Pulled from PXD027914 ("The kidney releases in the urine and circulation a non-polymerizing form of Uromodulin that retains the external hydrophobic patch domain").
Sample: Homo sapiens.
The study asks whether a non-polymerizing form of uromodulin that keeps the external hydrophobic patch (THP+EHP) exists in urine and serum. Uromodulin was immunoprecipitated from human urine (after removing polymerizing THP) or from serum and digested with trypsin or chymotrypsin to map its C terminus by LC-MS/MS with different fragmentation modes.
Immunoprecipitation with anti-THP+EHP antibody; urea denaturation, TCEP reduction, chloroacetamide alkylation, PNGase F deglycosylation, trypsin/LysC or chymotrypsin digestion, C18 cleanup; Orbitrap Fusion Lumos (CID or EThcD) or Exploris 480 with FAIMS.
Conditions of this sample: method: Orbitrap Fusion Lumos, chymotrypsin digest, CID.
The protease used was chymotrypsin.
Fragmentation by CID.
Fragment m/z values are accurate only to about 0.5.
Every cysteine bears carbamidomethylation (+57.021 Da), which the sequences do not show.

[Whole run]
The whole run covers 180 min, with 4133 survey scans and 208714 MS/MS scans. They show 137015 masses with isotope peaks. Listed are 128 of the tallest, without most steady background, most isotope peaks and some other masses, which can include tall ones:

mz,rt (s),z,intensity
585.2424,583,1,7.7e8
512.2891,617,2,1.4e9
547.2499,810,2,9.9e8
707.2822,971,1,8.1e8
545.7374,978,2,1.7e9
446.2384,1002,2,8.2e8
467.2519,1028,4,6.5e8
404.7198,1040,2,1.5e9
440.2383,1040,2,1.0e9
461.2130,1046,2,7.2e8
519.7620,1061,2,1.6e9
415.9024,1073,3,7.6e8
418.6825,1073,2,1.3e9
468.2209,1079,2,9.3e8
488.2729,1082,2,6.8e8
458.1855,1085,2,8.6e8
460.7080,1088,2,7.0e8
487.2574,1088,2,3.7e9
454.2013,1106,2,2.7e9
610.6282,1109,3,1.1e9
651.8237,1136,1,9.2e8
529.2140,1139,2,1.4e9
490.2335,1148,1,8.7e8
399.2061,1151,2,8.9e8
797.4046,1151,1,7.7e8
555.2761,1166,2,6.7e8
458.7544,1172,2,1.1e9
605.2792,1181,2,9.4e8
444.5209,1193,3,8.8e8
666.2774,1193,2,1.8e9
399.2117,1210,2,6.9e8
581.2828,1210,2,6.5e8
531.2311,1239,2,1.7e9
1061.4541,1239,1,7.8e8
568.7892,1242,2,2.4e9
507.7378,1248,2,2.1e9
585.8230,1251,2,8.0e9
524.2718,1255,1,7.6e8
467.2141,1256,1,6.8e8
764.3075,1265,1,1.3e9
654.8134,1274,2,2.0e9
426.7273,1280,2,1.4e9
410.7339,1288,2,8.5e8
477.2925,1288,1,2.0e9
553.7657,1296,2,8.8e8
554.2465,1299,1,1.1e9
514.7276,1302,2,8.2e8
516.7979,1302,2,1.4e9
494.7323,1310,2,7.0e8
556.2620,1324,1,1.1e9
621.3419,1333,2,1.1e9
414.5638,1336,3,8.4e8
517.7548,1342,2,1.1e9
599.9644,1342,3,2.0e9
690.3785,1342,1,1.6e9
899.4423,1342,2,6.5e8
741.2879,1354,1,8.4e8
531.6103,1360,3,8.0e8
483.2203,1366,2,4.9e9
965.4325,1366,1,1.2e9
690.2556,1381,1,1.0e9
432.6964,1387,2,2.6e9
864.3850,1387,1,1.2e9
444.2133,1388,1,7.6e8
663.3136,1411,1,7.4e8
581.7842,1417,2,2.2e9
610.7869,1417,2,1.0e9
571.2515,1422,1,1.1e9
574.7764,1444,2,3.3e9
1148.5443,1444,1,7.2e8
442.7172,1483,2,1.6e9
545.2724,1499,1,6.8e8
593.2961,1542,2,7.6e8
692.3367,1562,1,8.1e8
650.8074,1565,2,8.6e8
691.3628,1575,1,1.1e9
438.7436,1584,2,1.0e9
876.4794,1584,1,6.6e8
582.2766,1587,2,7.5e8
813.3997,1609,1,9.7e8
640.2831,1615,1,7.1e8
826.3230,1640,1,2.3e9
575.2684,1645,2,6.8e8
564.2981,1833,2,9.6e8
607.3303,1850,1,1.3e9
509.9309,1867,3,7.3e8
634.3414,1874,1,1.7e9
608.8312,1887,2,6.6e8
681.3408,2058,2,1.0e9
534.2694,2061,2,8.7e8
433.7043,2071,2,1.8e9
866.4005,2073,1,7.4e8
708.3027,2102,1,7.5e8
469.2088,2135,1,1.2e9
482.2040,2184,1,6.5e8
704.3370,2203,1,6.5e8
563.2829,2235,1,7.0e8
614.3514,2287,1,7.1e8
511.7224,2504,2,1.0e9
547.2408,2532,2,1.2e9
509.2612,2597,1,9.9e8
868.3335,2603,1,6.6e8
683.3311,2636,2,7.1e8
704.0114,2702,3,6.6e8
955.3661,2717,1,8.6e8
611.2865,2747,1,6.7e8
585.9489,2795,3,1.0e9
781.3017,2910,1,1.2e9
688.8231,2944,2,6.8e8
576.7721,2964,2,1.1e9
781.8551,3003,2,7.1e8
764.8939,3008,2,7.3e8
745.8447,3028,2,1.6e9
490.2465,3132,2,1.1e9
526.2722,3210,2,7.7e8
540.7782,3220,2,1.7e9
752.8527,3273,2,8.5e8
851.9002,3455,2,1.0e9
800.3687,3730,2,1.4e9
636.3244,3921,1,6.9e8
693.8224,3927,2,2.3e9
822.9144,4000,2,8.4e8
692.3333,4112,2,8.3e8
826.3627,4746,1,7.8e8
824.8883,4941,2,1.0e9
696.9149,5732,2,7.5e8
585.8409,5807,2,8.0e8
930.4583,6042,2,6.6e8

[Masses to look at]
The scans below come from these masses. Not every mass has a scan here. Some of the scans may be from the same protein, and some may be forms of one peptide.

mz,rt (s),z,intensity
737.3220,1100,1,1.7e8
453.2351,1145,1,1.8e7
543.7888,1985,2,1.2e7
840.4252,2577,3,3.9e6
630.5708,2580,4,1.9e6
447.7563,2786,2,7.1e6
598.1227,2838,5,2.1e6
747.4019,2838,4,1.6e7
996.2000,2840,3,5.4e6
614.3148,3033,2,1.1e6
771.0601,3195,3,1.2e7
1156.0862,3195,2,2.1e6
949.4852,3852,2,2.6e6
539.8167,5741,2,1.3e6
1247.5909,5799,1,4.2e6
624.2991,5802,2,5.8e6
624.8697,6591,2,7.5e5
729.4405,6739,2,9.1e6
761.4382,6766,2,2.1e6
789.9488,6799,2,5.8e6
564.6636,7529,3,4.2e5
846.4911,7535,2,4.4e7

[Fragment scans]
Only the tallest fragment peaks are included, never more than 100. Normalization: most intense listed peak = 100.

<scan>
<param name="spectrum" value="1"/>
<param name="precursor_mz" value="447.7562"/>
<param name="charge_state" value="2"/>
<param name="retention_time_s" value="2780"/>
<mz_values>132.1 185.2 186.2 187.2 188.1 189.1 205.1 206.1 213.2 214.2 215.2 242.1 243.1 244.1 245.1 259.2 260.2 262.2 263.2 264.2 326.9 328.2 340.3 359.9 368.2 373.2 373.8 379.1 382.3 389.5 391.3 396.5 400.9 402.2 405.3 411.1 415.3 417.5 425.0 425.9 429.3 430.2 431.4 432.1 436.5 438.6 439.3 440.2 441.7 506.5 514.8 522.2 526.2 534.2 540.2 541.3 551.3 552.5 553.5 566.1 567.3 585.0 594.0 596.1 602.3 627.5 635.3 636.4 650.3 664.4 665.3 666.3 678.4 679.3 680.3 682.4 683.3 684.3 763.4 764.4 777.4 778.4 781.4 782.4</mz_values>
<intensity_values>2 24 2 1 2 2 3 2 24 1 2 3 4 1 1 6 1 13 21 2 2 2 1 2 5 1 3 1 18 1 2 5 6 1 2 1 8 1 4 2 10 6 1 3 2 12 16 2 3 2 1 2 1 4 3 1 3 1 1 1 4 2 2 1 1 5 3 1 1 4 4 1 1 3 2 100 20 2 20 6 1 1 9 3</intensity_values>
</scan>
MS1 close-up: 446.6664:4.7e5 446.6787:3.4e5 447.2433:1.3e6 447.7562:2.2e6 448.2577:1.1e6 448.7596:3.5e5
Marked peaks: a2 (185.2), b2 (213.2), y2-H2O (242.1), y2-NH3 (243.1), b3 (328.2), b7^2 or y7-H2O^2 (382.3), precursor-H2O^2 (438.6), y5 (567.3), b6 (635.3), b6 isotope (636.4), y6-H2O (664.4), y6-NH3 (665.3), y6-NH3 isotope (666.3), y6 (682.4), y6 isotope (683.3), b7 (763.4), y7 (781.4), y7 isotope (782.4)
Call: IVDGHLQL
Confidence in the match: very high
Source protein: Agrin (AGRN, O00468)

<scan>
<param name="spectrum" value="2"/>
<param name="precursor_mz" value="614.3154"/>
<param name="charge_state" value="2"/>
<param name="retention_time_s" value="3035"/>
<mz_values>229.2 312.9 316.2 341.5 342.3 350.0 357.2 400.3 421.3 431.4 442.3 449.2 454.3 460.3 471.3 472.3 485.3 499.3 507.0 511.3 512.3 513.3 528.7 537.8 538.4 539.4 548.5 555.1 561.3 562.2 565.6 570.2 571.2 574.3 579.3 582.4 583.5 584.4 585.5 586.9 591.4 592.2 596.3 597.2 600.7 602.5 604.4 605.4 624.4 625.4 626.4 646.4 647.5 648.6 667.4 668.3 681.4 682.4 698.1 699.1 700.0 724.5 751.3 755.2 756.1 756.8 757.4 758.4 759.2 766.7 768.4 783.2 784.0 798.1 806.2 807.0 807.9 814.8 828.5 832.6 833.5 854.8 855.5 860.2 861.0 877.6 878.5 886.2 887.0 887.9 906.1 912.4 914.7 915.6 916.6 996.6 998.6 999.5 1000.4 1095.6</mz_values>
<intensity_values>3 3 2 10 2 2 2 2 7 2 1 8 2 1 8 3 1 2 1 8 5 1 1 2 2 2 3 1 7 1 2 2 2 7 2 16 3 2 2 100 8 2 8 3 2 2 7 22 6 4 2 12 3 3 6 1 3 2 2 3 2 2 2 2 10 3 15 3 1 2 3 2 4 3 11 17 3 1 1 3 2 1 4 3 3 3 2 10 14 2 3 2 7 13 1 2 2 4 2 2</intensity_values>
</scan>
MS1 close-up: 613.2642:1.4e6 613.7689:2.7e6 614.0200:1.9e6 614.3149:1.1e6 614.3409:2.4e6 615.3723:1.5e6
Marked peaks: y2 (229.2), b5 (471.3), b5 isotope (472.3), y6 (561.3), y6 isotope (562.2), precursor-H2O^2 (605.4), b7 (667.4), b7 isotope (668.3), y8 (757.4), y8 isotope (758.4), b8 (768.4), b10 (912.4), b11 (999.5), b11 isotope (1000.4)
Call: VGNEAPVTGSSPL
Confidence in the match: very high
Source protein: Agrin (AGRN, O00468)

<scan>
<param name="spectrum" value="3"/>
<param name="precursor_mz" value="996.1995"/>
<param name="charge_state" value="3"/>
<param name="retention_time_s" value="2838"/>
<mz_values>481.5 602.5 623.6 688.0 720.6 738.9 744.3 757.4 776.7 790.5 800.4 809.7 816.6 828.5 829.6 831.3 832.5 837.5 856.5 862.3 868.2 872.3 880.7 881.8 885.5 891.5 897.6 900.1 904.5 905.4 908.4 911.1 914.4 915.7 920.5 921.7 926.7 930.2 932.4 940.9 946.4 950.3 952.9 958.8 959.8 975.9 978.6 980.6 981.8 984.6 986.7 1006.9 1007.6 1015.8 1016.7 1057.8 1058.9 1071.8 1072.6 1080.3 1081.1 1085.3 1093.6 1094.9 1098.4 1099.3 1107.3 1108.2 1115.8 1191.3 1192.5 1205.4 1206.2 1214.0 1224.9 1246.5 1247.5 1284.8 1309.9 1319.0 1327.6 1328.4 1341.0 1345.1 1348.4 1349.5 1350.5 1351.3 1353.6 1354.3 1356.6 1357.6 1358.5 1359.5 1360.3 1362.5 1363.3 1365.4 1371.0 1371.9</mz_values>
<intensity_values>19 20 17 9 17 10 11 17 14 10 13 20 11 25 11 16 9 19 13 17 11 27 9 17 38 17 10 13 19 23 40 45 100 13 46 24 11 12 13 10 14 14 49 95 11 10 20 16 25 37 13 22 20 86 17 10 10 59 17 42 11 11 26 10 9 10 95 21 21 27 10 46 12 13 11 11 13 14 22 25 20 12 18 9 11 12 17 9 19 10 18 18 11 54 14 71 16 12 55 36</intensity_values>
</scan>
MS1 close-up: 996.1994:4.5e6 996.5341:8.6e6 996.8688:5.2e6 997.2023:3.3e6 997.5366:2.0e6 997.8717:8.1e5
Marked peaks: b8^2 (481.5), b10^2 (623.6), y8 (757.4), b14^2 (816.6), y9 (828.5), y9 isotope (829.6), b15^2 (880.7), b26^3 (920.5), b16^2 (930.2), b17^2 or y27^3 (958.8), b18^2 (1015.8), b19^2 (1080.3), b20^2 (1115.8), b22^2 (1214.0), y23^2 (1224.9), y25^2 (1309.9), y26^2 (1359.5)
Call: LRVVAHREQREGSLQVGNEAPVTGSSPL
Confidence in the match: very high
Source protein: Agrin (AGRN, O00468)

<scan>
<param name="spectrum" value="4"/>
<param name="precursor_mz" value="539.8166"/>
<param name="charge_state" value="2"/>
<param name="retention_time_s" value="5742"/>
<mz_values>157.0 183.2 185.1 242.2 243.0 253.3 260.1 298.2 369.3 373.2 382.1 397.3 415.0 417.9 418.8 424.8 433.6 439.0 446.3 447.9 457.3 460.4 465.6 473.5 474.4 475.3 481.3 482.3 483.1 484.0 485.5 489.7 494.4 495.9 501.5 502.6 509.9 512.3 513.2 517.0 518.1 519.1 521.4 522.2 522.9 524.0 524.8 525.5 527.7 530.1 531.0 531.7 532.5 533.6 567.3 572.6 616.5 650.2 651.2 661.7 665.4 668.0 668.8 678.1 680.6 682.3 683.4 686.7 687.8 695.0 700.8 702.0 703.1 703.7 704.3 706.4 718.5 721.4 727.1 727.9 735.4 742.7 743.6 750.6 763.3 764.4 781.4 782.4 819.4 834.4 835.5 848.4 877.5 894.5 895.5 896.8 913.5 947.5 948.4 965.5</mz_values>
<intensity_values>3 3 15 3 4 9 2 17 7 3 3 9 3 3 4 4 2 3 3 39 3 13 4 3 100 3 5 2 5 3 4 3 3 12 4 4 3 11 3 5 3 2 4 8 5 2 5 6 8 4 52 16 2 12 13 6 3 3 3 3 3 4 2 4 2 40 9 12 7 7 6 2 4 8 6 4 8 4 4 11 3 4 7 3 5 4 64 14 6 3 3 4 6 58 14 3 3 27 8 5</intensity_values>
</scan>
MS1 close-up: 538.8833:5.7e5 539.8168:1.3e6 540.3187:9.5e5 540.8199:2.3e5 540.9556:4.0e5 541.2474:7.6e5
Compared with scan 1, the neutral mass is about 184.12 Da heavier. Shared peaks include that scan's y5, y6 and y7. Moved by the same mass: that scan's b2 to 397.3 (b4 here), b3 to 512.3 (b5 here), b6 to 819.4 (b8 here), b7 to 947.5 (b9 here).
Marked peaks: a2 (157.0), b2 (185.1), y2 (260.1), b3 (298.2), a4 (369.3), y3 (373.2), b4 (397.3), y8^2 (447.9), b9^2 or y9-H2O^2 (474.4), b5 (512.3), b5 isotope (513.2), precursor-H2O^2 (531.0), y5 (567.3), y6 (682.3), y6 isotope (683.4), b7 (706.4), y7 (781.4), y7 isotope (782.4), b8 (819.4), y8-NH3 (877.5), y8 (894.5), y8 isotope (895.5), b9 (947.5), b9 isotope (948.4), y9 (965.5)
Call: LAIVDGHLQL
Confidence in the match: very high
Source protein: Agrin (AGRN, O00468)

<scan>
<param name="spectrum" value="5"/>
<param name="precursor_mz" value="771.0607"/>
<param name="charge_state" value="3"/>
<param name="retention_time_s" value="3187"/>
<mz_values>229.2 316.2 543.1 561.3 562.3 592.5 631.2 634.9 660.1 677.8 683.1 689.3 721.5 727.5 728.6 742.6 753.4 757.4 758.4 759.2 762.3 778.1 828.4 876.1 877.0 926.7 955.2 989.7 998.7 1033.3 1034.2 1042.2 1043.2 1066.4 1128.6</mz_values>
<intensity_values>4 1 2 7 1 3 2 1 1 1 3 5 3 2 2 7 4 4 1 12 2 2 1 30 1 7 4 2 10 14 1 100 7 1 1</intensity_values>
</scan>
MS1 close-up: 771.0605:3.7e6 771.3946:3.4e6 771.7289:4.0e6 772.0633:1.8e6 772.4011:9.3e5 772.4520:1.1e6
Compared with scan 3, this peptide measures about 675.42 Da lighter. Recurring here: that scan's y8. Moved by the same mass, divided by the ion's charge: that scan's b16^2 to 592.5 (b10^2 here), b19^2 to 742.6 (b13^2 here), b20^2 to 778.1 (b14^2 here), b22^2 to 876.1 (b16^2 here).
Marked peaks: y2 (229.2), y6 (561.3), y6 isotope (562.3), b10^2 (592.5), b13^2 (742.6), y8 (757.4), y8 isotope (758.4), b14^2 (778.1), b16^2 (876.1), b17^2 (926.7), b18^2 (955.2), b19-H2O^2 (989.7), b19^2 (998.7), b20-H2O^2 (1033.3), b20^2 (1042.2), y12 (1128.6)
Call: REQREGSLQVGNEAPVTGSSPL
Confidence in the match: very high
Source protein: Agrin (AGRN, O00468)

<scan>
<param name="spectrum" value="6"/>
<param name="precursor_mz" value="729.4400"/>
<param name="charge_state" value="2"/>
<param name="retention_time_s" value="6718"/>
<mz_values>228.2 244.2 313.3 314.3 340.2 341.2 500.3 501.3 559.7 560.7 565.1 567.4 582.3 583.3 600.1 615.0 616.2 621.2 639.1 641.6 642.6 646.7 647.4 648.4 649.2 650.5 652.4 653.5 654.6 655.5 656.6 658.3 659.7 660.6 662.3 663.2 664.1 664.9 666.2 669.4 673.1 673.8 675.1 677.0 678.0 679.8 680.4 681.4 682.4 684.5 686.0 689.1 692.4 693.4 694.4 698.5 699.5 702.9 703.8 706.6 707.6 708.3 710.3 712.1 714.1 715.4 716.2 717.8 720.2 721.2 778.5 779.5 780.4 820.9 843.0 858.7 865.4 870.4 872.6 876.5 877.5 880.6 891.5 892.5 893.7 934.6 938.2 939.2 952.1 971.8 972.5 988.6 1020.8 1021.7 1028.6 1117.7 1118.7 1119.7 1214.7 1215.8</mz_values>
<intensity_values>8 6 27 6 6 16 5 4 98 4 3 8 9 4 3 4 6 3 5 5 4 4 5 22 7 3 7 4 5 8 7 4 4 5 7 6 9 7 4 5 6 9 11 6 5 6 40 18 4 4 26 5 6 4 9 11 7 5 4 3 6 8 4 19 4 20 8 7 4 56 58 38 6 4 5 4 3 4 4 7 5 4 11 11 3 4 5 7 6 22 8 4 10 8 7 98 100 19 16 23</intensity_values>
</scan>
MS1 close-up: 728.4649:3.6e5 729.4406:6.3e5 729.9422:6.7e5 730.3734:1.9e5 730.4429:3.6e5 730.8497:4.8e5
Marked peaks: b3 (228.2), y2 (244.2), a4 (313.3), y3-NH3 (340.2), b4 (341.2), y11^2 (559.7), b6 (567.4), y6 (582.3), y6 isotope (583.3), a7 (652.4), y14-H2O^2 (664.1), b7 (680.4), y7 (681.4), y7 isotope (682.4), y8 (778.5), b9 (876.5), b9 isotope (877.5), y9 (891.5), y10 (1020.8), y10 isotope (1021.7), y11 (1117.7), b13 (1214.7)
Call: LGGLPELPVGPALPK
Confidence in the match: very high
Source protein: Agrin (AGRN, O00468)

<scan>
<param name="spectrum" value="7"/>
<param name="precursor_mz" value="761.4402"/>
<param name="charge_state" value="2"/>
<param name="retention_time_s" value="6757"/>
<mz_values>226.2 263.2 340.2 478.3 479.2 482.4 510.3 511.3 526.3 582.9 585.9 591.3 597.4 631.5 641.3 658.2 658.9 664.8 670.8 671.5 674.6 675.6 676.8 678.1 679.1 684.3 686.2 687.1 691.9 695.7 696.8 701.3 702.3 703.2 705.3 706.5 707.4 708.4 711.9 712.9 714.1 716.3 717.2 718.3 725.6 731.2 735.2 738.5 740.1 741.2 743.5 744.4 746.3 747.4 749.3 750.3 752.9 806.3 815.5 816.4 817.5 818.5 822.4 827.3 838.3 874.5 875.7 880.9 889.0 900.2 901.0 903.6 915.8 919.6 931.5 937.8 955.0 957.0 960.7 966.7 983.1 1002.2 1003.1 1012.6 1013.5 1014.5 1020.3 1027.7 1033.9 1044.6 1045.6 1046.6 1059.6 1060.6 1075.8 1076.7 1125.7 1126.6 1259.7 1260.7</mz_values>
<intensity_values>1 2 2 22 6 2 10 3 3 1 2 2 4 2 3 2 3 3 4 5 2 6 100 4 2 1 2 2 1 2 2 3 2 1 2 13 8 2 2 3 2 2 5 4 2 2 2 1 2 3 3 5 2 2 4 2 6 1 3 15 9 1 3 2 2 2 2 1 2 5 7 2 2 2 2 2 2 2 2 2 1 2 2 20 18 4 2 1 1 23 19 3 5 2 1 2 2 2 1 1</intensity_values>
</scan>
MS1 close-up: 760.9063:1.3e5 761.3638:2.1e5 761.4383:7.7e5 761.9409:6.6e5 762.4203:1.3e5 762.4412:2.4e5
Marked peaks: y4 (478.3), y4 isotope (479.2), b5 (510.3), b5 isotope (511.3), y5 (591.3), y13^2 (676.8), b7 (706.5), y8 (816.4), y8 isotope (817.5), y10 (1012.6), b11 (1044.6), b11 isotope (1045.6), y11 (1125.7), y11 isotope (1126.6)
Call: GLPELPVGPALPKAY
Confidence in the match: very high
Source protein: Agrin (AGRN, O00468)

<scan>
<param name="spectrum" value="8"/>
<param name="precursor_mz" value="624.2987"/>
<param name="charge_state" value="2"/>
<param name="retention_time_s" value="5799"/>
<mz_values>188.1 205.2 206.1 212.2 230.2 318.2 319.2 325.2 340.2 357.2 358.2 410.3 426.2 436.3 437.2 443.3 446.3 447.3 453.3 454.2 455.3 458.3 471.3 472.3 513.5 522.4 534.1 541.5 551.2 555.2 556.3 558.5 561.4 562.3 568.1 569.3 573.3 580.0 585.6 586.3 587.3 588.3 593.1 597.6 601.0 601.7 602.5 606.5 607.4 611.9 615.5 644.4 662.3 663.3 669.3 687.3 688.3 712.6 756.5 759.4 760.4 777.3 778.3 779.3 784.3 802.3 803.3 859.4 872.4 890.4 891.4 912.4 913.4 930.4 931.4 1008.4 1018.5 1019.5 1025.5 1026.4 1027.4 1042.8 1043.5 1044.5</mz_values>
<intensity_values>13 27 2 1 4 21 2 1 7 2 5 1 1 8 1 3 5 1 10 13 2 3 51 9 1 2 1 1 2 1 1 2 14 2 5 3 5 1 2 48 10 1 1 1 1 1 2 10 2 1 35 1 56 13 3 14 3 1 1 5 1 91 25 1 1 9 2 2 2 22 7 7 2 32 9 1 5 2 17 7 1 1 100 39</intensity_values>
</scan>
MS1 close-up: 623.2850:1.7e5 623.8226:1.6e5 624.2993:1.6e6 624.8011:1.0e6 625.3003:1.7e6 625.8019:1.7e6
Marked peaks: y1-NH3 (188.1), y1 (205.2), b3 (230.2), y2 (318.2), b4-H2O (340.2), b4 (358.2), a5 (443.3), y4 (446.3), y4 isotope (447.3), b5-H2O (453.3), b5-NH3 (454.2), b5-NH3 isotope (455.3), b5 (471.3), b5 isotope (472.3), y5 (561.4), y5 isotope (562.3), b6 (586.3), b6 isotope (587.3), precursor-H2O^2 (615.5), y6 (662.3), y6 isotope (663.3), b7-H2O (669.3), b7 (687.3), b7 isotope (688.3), y7-H2O (759.4), y7-H2O isotope (760.4), y7 (777.3), y7 isotope (778.3), b8 (802.3), b8 isotope (803.3), b9 (859.4), y8 (890.4), y8 isotope (891.4), b10-H2O (912.4), b10 (930.4), b10 isotope (931.4), y9 (1018.5), y9 isotope (1019.5), b11-H2O (1025.5), b11 (1043.5), b11 isotope (1044.5)
Call: GATQLDTDGALW
Confidence in the match: very high
Source protein: Agrin (AGRN, O00468)

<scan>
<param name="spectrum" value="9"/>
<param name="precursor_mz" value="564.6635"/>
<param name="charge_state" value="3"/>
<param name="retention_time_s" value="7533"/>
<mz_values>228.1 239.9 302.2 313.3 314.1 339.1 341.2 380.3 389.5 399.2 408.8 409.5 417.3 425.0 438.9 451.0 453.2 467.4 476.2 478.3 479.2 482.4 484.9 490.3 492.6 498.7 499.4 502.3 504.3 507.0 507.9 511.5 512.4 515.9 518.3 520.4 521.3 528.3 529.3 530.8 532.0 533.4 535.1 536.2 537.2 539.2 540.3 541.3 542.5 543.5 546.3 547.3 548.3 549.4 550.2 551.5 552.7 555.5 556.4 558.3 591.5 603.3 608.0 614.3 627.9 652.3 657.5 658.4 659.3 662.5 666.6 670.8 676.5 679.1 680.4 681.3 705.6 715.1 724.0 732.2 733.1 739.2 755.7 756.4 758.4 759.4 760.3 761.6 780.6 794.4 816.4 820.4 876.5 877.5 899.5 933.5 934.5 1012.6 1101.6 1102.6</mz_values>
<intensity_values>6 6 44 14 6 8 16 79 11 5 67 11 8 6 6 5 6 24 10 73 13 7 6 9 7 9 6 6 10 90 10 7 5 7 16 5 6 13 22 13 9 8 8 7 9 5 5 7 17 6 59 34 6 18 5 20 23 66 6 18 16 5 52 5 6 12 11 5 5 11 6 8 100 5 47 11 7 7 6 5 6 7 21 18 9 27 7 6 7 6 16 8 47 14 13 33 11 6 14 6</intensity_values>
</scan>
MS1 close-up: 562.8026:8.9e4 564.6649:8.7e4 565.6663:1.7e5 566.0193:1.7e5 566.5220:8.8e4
Compared with scan 7, this peptide measures about 170.10 Da heavier. Shared peaks include scan 7's y4, y8 and y13^2. Moved by the same mass: scan 7's b5 to 680.4 (b7 here), b7 to 876.5 (b9 here).
Marked peaks: b3 (228.1), b4 (341.2), b8-H2O^2 or y7^2 (380.3), b8^2 (389.5), y8^2 (408.8), b10^2 (467.4), y4 (478.3), y4 isotope (479.2), y10^2 (507.0), b11^2 (515.9), b12-H2O^2 (542.5), b6-H2O (549.4), b6-H2O isotope (550.2), b12^2 (551.5), b13^2 (608.0), y12^2 (627.9), a7 (652.3), y13^2 (676.5), b7 (680.4), b7 isotope (681.3), b16^2 (756.4), y7 (759.4), y7 isotope (760.3), y8 (816.4), b9 (876.5), b9 isotope (877.5), b10 (933.5), b10 isotope (934.5), b12 (1101.6), b12 isotope (1102.6)
Call: LGGLPELPVGPALPKAY
Confidence in the match: very high
Source protein: Agrin (AGRN, O00468)

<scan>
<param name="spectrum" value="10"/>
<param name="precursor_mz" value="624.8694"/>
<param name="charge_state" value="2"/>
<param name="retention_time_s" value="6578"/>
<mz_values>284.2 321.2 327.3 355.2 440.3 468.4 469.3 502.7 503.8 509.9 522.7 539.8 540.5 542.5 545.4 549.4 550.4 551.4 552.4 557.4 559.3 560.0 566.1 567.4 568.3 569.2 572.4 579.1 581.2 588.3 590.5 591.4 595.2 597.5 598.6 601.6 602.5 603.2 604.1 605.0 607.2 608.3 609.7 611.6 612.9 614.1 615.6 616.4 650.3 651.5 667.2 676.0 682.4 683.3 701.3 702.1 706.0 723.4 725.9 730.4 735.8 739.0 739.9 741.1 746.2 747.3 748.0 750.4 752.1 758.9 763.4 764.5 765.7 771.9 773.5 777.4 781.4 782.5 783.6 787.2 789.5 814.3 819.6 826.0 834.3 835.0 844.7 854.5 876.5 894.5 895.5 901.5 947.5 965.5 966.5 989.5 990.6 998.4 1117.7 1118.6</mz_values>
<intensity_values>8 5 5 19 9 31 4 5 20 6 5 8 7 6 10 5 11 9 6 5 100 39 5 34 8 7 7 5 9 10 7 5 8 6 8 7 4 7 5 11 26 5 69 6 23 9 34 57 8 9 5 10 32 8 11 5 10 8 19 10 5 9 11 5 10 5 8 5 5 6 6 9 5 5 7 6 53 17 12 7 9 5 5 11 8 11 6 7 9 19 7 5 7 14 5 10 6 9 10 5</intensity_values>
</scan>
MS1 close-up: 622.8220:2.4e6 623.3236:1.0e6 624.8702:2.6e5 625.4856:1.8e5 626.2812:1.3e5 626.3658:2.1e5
Relative to scan 4, this peptide measures about 170.11 Da heavier. Recurring here: that scan's y6, y7, y8 and y9. Moved by the same mass: that scan's b2 to 355.2 (b4 here), b3 to 468.4 (b5 here), b7 to 876.5 (b9 here), b8 to 989.5 (b10 here), b9 to 1117.7 (b11 here).
Marked peaks: b3 (284.2), a4 (327.3), b4 (355.2), a5 (440.3), b5 (468.4), b5 isotope (469.3), y10^2 (539.8), b6-H2O (549.4), b11^2 (559.3), y5 or b6 (567.4), precursor-H2O^2 (615.6), y6 (682.4), y6 isotope (683.3), y7-H2O (763.4), y7 (781.4), y7 isotope (782.5), b9 (876.5), y8 (894.5), y8 isotope (895.5), y9-H2O (947.5), y9 (965.5), y9 isotope (966.5), b10 (989.5), b10 isotope (990.6), b11 (1117.7), b11 isotope (1118.6)
Call: VALAIVDGHLQL
Confidence in the match: very high
Source protein: Agrin (AGRN, O00468)

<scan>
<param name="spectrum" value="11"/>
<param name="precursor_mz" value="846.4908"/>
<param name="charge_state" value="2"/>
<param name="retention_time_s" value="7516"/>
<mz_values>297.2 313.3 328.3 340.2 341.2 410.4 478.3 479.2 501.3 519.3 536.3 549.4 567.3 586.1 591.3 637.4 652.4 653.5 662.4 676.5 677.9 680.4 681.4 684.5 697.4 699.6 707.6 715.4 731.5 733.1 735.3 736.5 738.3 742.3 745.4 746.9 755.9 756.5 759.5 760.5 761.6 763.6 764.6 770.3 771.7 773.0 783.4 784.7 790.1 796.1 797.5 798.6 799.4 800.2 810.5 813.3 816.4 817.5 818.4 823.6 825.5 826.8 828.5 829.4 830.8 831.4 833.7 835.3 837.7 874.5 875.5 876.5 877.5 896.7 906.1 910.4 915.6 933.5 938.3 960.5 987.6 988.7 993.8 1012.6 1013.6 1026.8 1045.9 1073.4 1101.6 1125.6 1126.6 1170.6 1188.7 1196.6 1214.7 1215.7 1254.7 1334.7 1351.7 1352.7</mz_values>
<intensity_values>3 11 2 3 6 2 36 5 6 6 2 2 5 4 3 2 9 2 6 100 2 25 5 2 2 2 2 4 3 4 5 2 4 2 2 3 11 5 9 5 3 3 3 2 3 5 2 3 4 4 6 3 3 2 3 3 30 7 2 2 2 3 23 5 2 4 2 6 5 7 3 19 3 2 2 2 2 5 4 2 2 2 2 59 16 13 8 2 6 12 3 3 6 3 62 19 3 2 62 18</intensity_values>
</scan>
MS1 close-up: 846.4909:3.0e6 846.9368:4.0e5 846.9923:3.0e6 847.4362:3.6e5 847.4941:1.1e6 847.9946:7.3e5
Same neutral mass as scan 9, at another charge and at about the same time. Recurring here: scan 9's b9, b10, b12, b16^2, y4, y7, y8 and y13^2.
Marked peaks: a4 (313.3), b4 (341.2), y4 (478.3), y4 isotope (479.2), b6-H2O (549.4), b6 (567.3), y5 (591.3), a7 (652.4), y13^2 (676.5), b7 (680.4), b7 isotope (681.4), b16^2 (755.9), y7 (759.5), y7 isotope (760.5), y8 (816.4), y8 isotope (817.5), b9 (876.5), b9 isotope (877.5), b10 (933.5), y10 (1012.6), y10 isotope (1013.6), b12 (1101.6), y11 (1125.6), y11 isotope (1126.6), b13-H2O (1196.6), b13 (1214.7), b13 isotope (1215.7), y12 (1254.7), y13 (1351.7), y13 isotope (1352.7)
Call: LGGLPELPVGPALPKAY
Confidence in the match: very high
Source protein: Agrin (AGRN, O00468)

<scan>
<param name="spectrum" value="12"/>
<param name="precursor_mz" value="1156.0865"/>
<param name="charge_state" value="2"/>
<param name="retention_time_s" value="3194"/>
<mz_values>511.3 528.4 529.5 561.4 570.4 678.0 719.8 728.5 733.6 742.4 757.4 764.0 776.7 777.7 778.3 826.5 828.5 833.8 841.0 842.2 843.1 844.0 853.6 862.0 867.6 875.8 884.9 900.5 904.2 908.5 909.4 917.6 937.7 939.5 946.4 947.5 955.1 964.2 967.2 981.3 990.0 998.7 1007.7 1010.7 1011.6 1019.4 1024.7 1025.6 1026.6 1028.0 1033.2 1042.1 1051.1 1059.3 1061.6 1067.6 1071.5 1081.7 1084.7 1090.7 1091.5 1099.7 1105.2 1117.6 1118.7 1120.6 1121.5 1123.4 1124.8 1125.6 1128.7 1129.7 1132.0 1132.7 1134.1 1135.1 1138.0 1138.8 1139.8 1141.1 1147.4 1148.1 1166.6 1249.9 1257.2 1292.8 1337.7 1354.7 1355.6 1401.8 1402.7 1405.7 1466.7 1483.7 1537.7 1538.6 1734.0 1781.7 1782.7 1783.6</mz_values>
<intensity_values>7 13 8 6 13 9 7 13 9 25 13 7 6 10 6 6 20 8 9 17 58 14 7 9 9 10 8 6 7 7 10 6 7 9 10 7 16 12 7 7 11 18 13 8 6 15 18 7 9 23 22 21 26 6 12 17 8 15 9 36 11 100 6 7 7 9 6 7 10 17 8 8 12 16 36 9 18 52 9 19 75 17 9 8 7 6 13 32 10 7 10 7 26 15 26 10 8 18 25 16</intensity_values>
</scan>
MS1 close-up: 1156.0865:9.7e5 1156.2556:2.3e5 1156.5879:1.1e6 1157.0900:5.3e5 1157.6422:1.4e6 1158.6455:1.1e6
Same neutral mass as scan 5, in a different charge state and at about the same time. The peaks in common include scan 5's y6, y8 and y12.
Marked peaks: y6 (561.4), b4 (570.4), b12^2 (678.0), a6 (728.5), y8 (757.4), b7-NH3 (826.5), y9 (828.5), b7 (843.1), b7 isotope (844.0), b8-NH3 or y10-H2O (939.5), b9-NH3 (1067.6), y11 (1071.5), b9 (1084.7), b21^2 (1090.7), y12 (1128.7), precursor-H2O^2 (1147.4), b10-NH3 (1166.6), b12-NH3 or y14-H2O (1337.7), b12 (1354.7), b13-NH3 (1466.7), b13 (1483.7), b14-NH3 or y16-H2O (1537.7), b16-NH3 (1734.0)
Call: REQREGSLQVGNEAPVTGSSPL
Confidence in the match: very high
Source protein: Agrin (AGRN, O00468)

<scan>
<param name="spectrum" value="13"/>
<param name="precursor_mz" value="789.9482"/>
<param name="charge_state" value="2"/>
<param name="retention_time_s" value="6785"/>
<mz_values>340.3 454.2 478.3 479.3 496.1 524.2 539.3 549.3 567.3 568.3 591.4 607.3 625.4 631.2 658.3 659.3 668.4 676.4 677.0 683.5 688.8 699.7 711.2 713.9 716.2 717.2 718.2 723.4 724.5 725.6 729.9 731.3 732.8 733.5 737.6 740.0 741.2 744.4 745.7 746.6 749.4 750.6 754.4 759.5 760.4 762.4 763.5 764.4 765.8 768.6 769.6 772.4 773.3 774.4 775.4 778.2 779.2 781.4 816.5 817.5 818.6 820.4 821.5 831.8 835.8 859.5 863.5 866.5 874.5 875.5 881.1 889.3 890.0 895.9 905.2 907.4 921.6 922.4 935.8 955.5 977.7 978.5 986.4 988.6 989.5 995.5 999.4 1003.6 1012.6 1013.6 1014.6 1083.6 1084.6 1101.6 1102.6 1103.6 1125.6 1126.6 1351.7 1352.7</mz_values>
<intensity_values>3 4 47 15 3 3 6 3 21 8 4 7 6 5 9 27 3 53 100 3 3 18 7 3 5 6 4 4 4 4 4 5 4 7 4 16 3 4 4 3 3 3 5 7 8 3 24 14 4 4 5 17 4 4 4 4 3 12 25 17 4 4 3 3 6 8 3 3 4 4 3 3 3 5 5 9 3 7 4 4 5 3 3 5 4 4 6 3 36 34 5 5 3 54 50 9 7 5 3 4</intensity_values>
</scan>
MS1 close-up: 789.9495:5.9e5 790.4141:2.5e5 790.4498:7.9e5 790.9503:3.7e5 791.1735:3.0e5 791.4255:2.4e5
Compared with scan 7, the neutral mass is about 57.02 Da heavier. The peaks in common include scan 7's y4, y5, y8, y10, y11 and y13^2. Shifted by that mass: scan 7's b5 to 567.3 (b6 here), b7 to 763.5 (b8 here), b11 to 1101.6 (b12 here).
Marked peaks: b5 (454.2), y4 (478.3), y4 isotope (479.3), a6 (539.3), b6-H2O (549.3), b6 (567.3), b6 isotope (568.3), y5 (591.4), y13^2 (676.4), b15^2 (699.7), y7 (759.5), b8 (763.5), b8 isotope (764.4), y8 (816.5), y8 isotope (817.5), b9 (820.4), b11 (988.6), b11 isotope (989.5), y10-NH3 (995.5), y10 (1012.6), b12-H2O (1083.6), b12-H2O isotope (1084.6), b12 (1101.6), y11 (1125.6), y11 isotope (1126.6), y13 (1351.7)
Call: GGLPELPVGPALPKAY
Confidence in the match: very high
Source protein: Agrin (AGRN, O00468)

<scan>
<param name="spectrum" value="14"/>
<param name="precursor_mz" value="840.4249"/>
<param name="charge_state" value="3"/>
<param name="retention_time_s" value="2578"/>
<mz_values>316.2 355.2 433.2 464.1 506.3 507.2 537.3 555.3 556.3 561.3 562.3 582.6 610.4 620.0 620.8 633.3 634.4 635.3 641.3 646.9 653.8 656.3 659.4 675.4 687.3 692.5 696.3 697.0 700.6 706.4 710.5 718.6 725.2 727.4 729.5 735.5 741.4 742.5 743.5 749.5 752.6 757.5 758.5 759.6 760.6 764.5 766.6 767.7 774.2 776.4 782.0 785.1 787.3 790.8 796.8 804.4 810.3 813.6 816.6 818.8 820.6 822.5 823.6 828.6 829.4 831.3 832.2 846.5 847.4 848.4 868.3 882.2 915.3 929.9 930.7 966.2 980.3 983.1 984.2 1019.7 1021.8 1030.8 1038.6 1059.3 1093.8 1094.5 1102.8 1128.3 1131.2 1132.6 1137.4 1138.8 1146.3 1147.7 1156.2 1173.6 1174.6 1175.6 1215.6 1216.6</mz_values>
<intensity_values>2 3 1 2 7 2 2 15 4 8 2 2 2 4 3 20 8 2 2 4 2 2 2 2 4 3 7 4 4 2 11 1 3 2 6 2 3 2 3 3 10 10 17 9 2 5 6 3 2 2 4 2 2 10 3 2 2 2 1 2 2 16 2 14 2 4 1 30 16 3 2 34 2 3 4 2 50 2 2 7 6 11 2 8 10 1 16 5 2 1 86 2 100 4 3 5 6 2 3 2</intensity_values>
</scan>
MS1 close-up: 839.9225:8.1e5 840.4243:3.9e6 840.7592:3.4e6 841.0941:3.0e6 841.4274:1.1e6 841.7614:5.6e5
Against scan 5, this peptide measures about 208.09 Da heavier. Shared peaks include that scan's y6 and y8. Shifted by that mass, divided by the ion's charge: that scan's b13^2 to 846.5 (b15^2 here), b14^2 to 882.2 (b16^2 here), b16^2 to 980.3 (b18^2 here), b17^2 to 1030.8 (b19^2 here), b18^2 to 1059.3 (b20^2 here).
Marked peaks: y6 (561.3), y6 isotope (562.3), b13^2 (725.2), y8 (757.5), b14^2 (782.0), y9 (828.6), y9 isotope (829.4), b15^2 (846.5), b16^2 (882.2), b17^2 (930.7), b18^2 (980.3), b19^2 (1030.8), b20^2 (1059.3), b21-H2O^2 (1093.8), b21^2 (1102.8), b22-H2O^2 (1137.4), b22^2 (1146.3), y22^2 (1156.2)
Call: AHREQREGSLQVGNEAPVTGSSPL
Confidence in the match: very high
Source protein: Agrin (AGRN, O00468)

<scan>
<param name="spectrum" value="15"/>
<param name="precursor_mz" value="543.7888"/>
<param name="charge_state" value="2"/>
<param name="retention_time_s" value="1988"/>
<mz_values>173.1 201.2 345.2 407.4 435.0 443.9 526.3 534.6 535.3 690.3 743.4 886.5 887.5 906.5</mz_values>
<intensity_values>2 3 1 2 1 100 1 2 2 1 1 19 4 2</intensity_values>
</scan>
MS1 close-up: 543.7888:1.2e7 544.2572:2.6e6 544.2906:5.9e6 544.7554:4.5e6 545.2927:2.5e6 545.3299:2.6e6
Marked peaks: a2 (173.1), b2 (201.2), y7^2 (443.9), y7 (886.5), y7 isotope (887.5)
Call: TVPVNTNRW
Confidence in the match: moderate
Source protein: Agrin (AGRN, O00468), if the peptide is right

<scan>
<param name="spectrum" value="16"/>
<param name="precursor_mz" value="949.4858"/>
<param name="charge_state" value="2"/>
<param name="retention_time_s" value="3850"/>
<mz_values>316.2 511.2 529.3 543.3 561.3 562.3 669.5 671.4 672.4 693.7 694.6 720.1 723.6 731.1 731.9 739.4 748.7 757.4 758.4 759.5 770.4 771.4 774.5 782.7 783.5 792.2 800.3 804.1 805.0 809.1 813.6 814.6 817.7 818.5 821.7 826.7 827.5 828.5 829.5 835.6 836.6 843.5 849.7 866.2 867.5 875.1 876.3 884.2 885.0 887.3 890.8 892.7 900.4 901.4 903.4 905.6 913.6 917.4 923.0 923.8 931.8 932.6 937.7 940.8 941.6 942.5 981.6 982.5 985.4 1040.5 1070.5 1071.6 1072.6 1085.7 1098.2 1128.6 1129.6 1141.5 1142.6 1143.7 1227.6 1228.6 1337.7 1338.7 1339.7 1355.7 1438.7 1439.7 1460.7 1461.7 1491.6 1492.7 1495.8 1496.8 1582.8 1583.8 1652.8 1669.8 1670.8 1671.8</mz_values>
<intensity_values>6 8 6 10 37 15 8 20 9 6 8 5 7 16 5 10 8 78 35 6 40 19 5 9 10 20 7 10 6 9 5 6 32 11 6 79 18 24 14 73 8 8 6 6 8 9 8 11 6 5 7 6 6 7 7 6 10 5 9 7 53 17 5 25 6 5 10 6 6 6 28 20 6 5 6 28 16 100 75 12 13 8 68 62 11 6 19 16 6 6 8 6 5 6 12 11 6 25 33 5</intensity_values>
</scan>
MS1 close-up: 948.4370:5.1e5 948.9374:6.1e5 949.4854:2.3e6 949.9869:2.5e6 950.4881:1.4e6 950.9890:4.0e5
Compared with scan 12, the neutral mass is about 413.20 Da lighter. The peaks in common include scan 12's y6, y8, y9, y11 and y12. Shifted by that mass: that scan's b9 to 671.4 (b6 here), b13 to 1070.5 (b10 here).
Marked peaks: y3 (316.2), b5 (543.3), y6 (561.3), y6 isotope (562.3), b6 (671.4), b6 isotope (672.4), y8-H2O (739.4), y8 (757.4), y8 isotope (758.4), b7 (770.4), b7 isotope (771.4), y9 (828.5), y9 isotope (829.5), b17^2 (835.6), precursor-H2O^2 (940.8), b10 (1070.5), y11 (1071.6), y11 isotope (1072.6), y12 (1128.6), y12 isotope (1129.6), b11 (1141.5), b11 isotope (1142.6), y13 (1227.6), y13 isotope (1228.6), b13 (1337.7), b13 isotope (1338.7), y14 (1355.7), b14 (1438.7), b14 isotope (1439.7), b15 (1495.8), b15 isotope (1496.8), b16 (1582.8), b16 isotope (1583.8), b17-NH3 (1652.8), b17 (1669.8)
Call: REGSLQVGNEAPVTGSSPL
Confidence in the match: very high
Source protein: Agrin (AGRN, O00468)

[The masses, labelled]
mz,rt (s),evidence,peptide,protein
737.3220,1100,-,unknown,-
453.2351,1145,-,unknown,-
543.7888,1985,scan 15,TVPVNTNRW (uncertain),"AGRN, if the peptide is right"
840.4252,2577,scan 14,AHREQREGSLQVGNEAPVTGSSPL,AGRN
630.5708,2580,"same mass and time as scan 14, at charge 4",AHREQREGSLQVGNEAPVTGSSPL,AGRN
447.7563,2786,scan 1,IVDGHLQL,AGRN
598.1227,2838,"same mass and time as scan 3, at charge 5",LRVVAHREQREGSLQVGNEAPVTGSSPL,AGRN
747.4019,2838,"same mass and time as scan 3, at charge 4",LRVVAHREQREGSLQVGNEAPVTGSSPL,AGRN
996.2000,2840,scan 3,LRVVAHREQREGSLQVGNEAPVTGSSPL,AGRN
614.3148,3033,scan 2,VGNEAPVTGSSPL,AGRN
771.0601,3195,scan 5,REQREGSLQVGNEAPVTGSSPL,AGRN
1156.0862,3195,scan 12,REQREGSLQVGNEAPVTGSSPL,AGRN
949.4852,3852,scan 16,REGSLQVGNEAPVTGSSPL,AGRN
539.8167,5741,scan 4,LAIVDGHLQL,AGRN
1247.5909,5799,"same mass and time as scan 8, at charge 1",GATQLDTDGALW,AGRN
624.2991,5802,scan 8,GATQLDTDGALW,AGRN
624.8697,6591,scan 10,VALAIVDGHLQL,AGRN
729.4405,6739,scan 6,LGGLPELPVGPALPK,AGRN
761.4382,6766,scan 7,GLPELPVGPALPKAY,AGRN
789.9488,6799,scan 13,GGLPELPVGPALPKAY,AGRN
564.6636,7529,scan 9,LGGLPELPVGPALPKAY,AGRN
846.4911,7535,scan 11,LGGLPELPVGPALPKAY,AGRN

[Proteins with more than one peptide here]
- Scans 1, 2, 3, 4, 5, 6, 7, 8, 9, 10, 11, 12, 13, 14 and 16: 13 peptides of Agrin (AGRN, O00468). These scans cover residues 1942-1953 and 1976-2032 of its 2068 residues. Scan 15 may belong here too.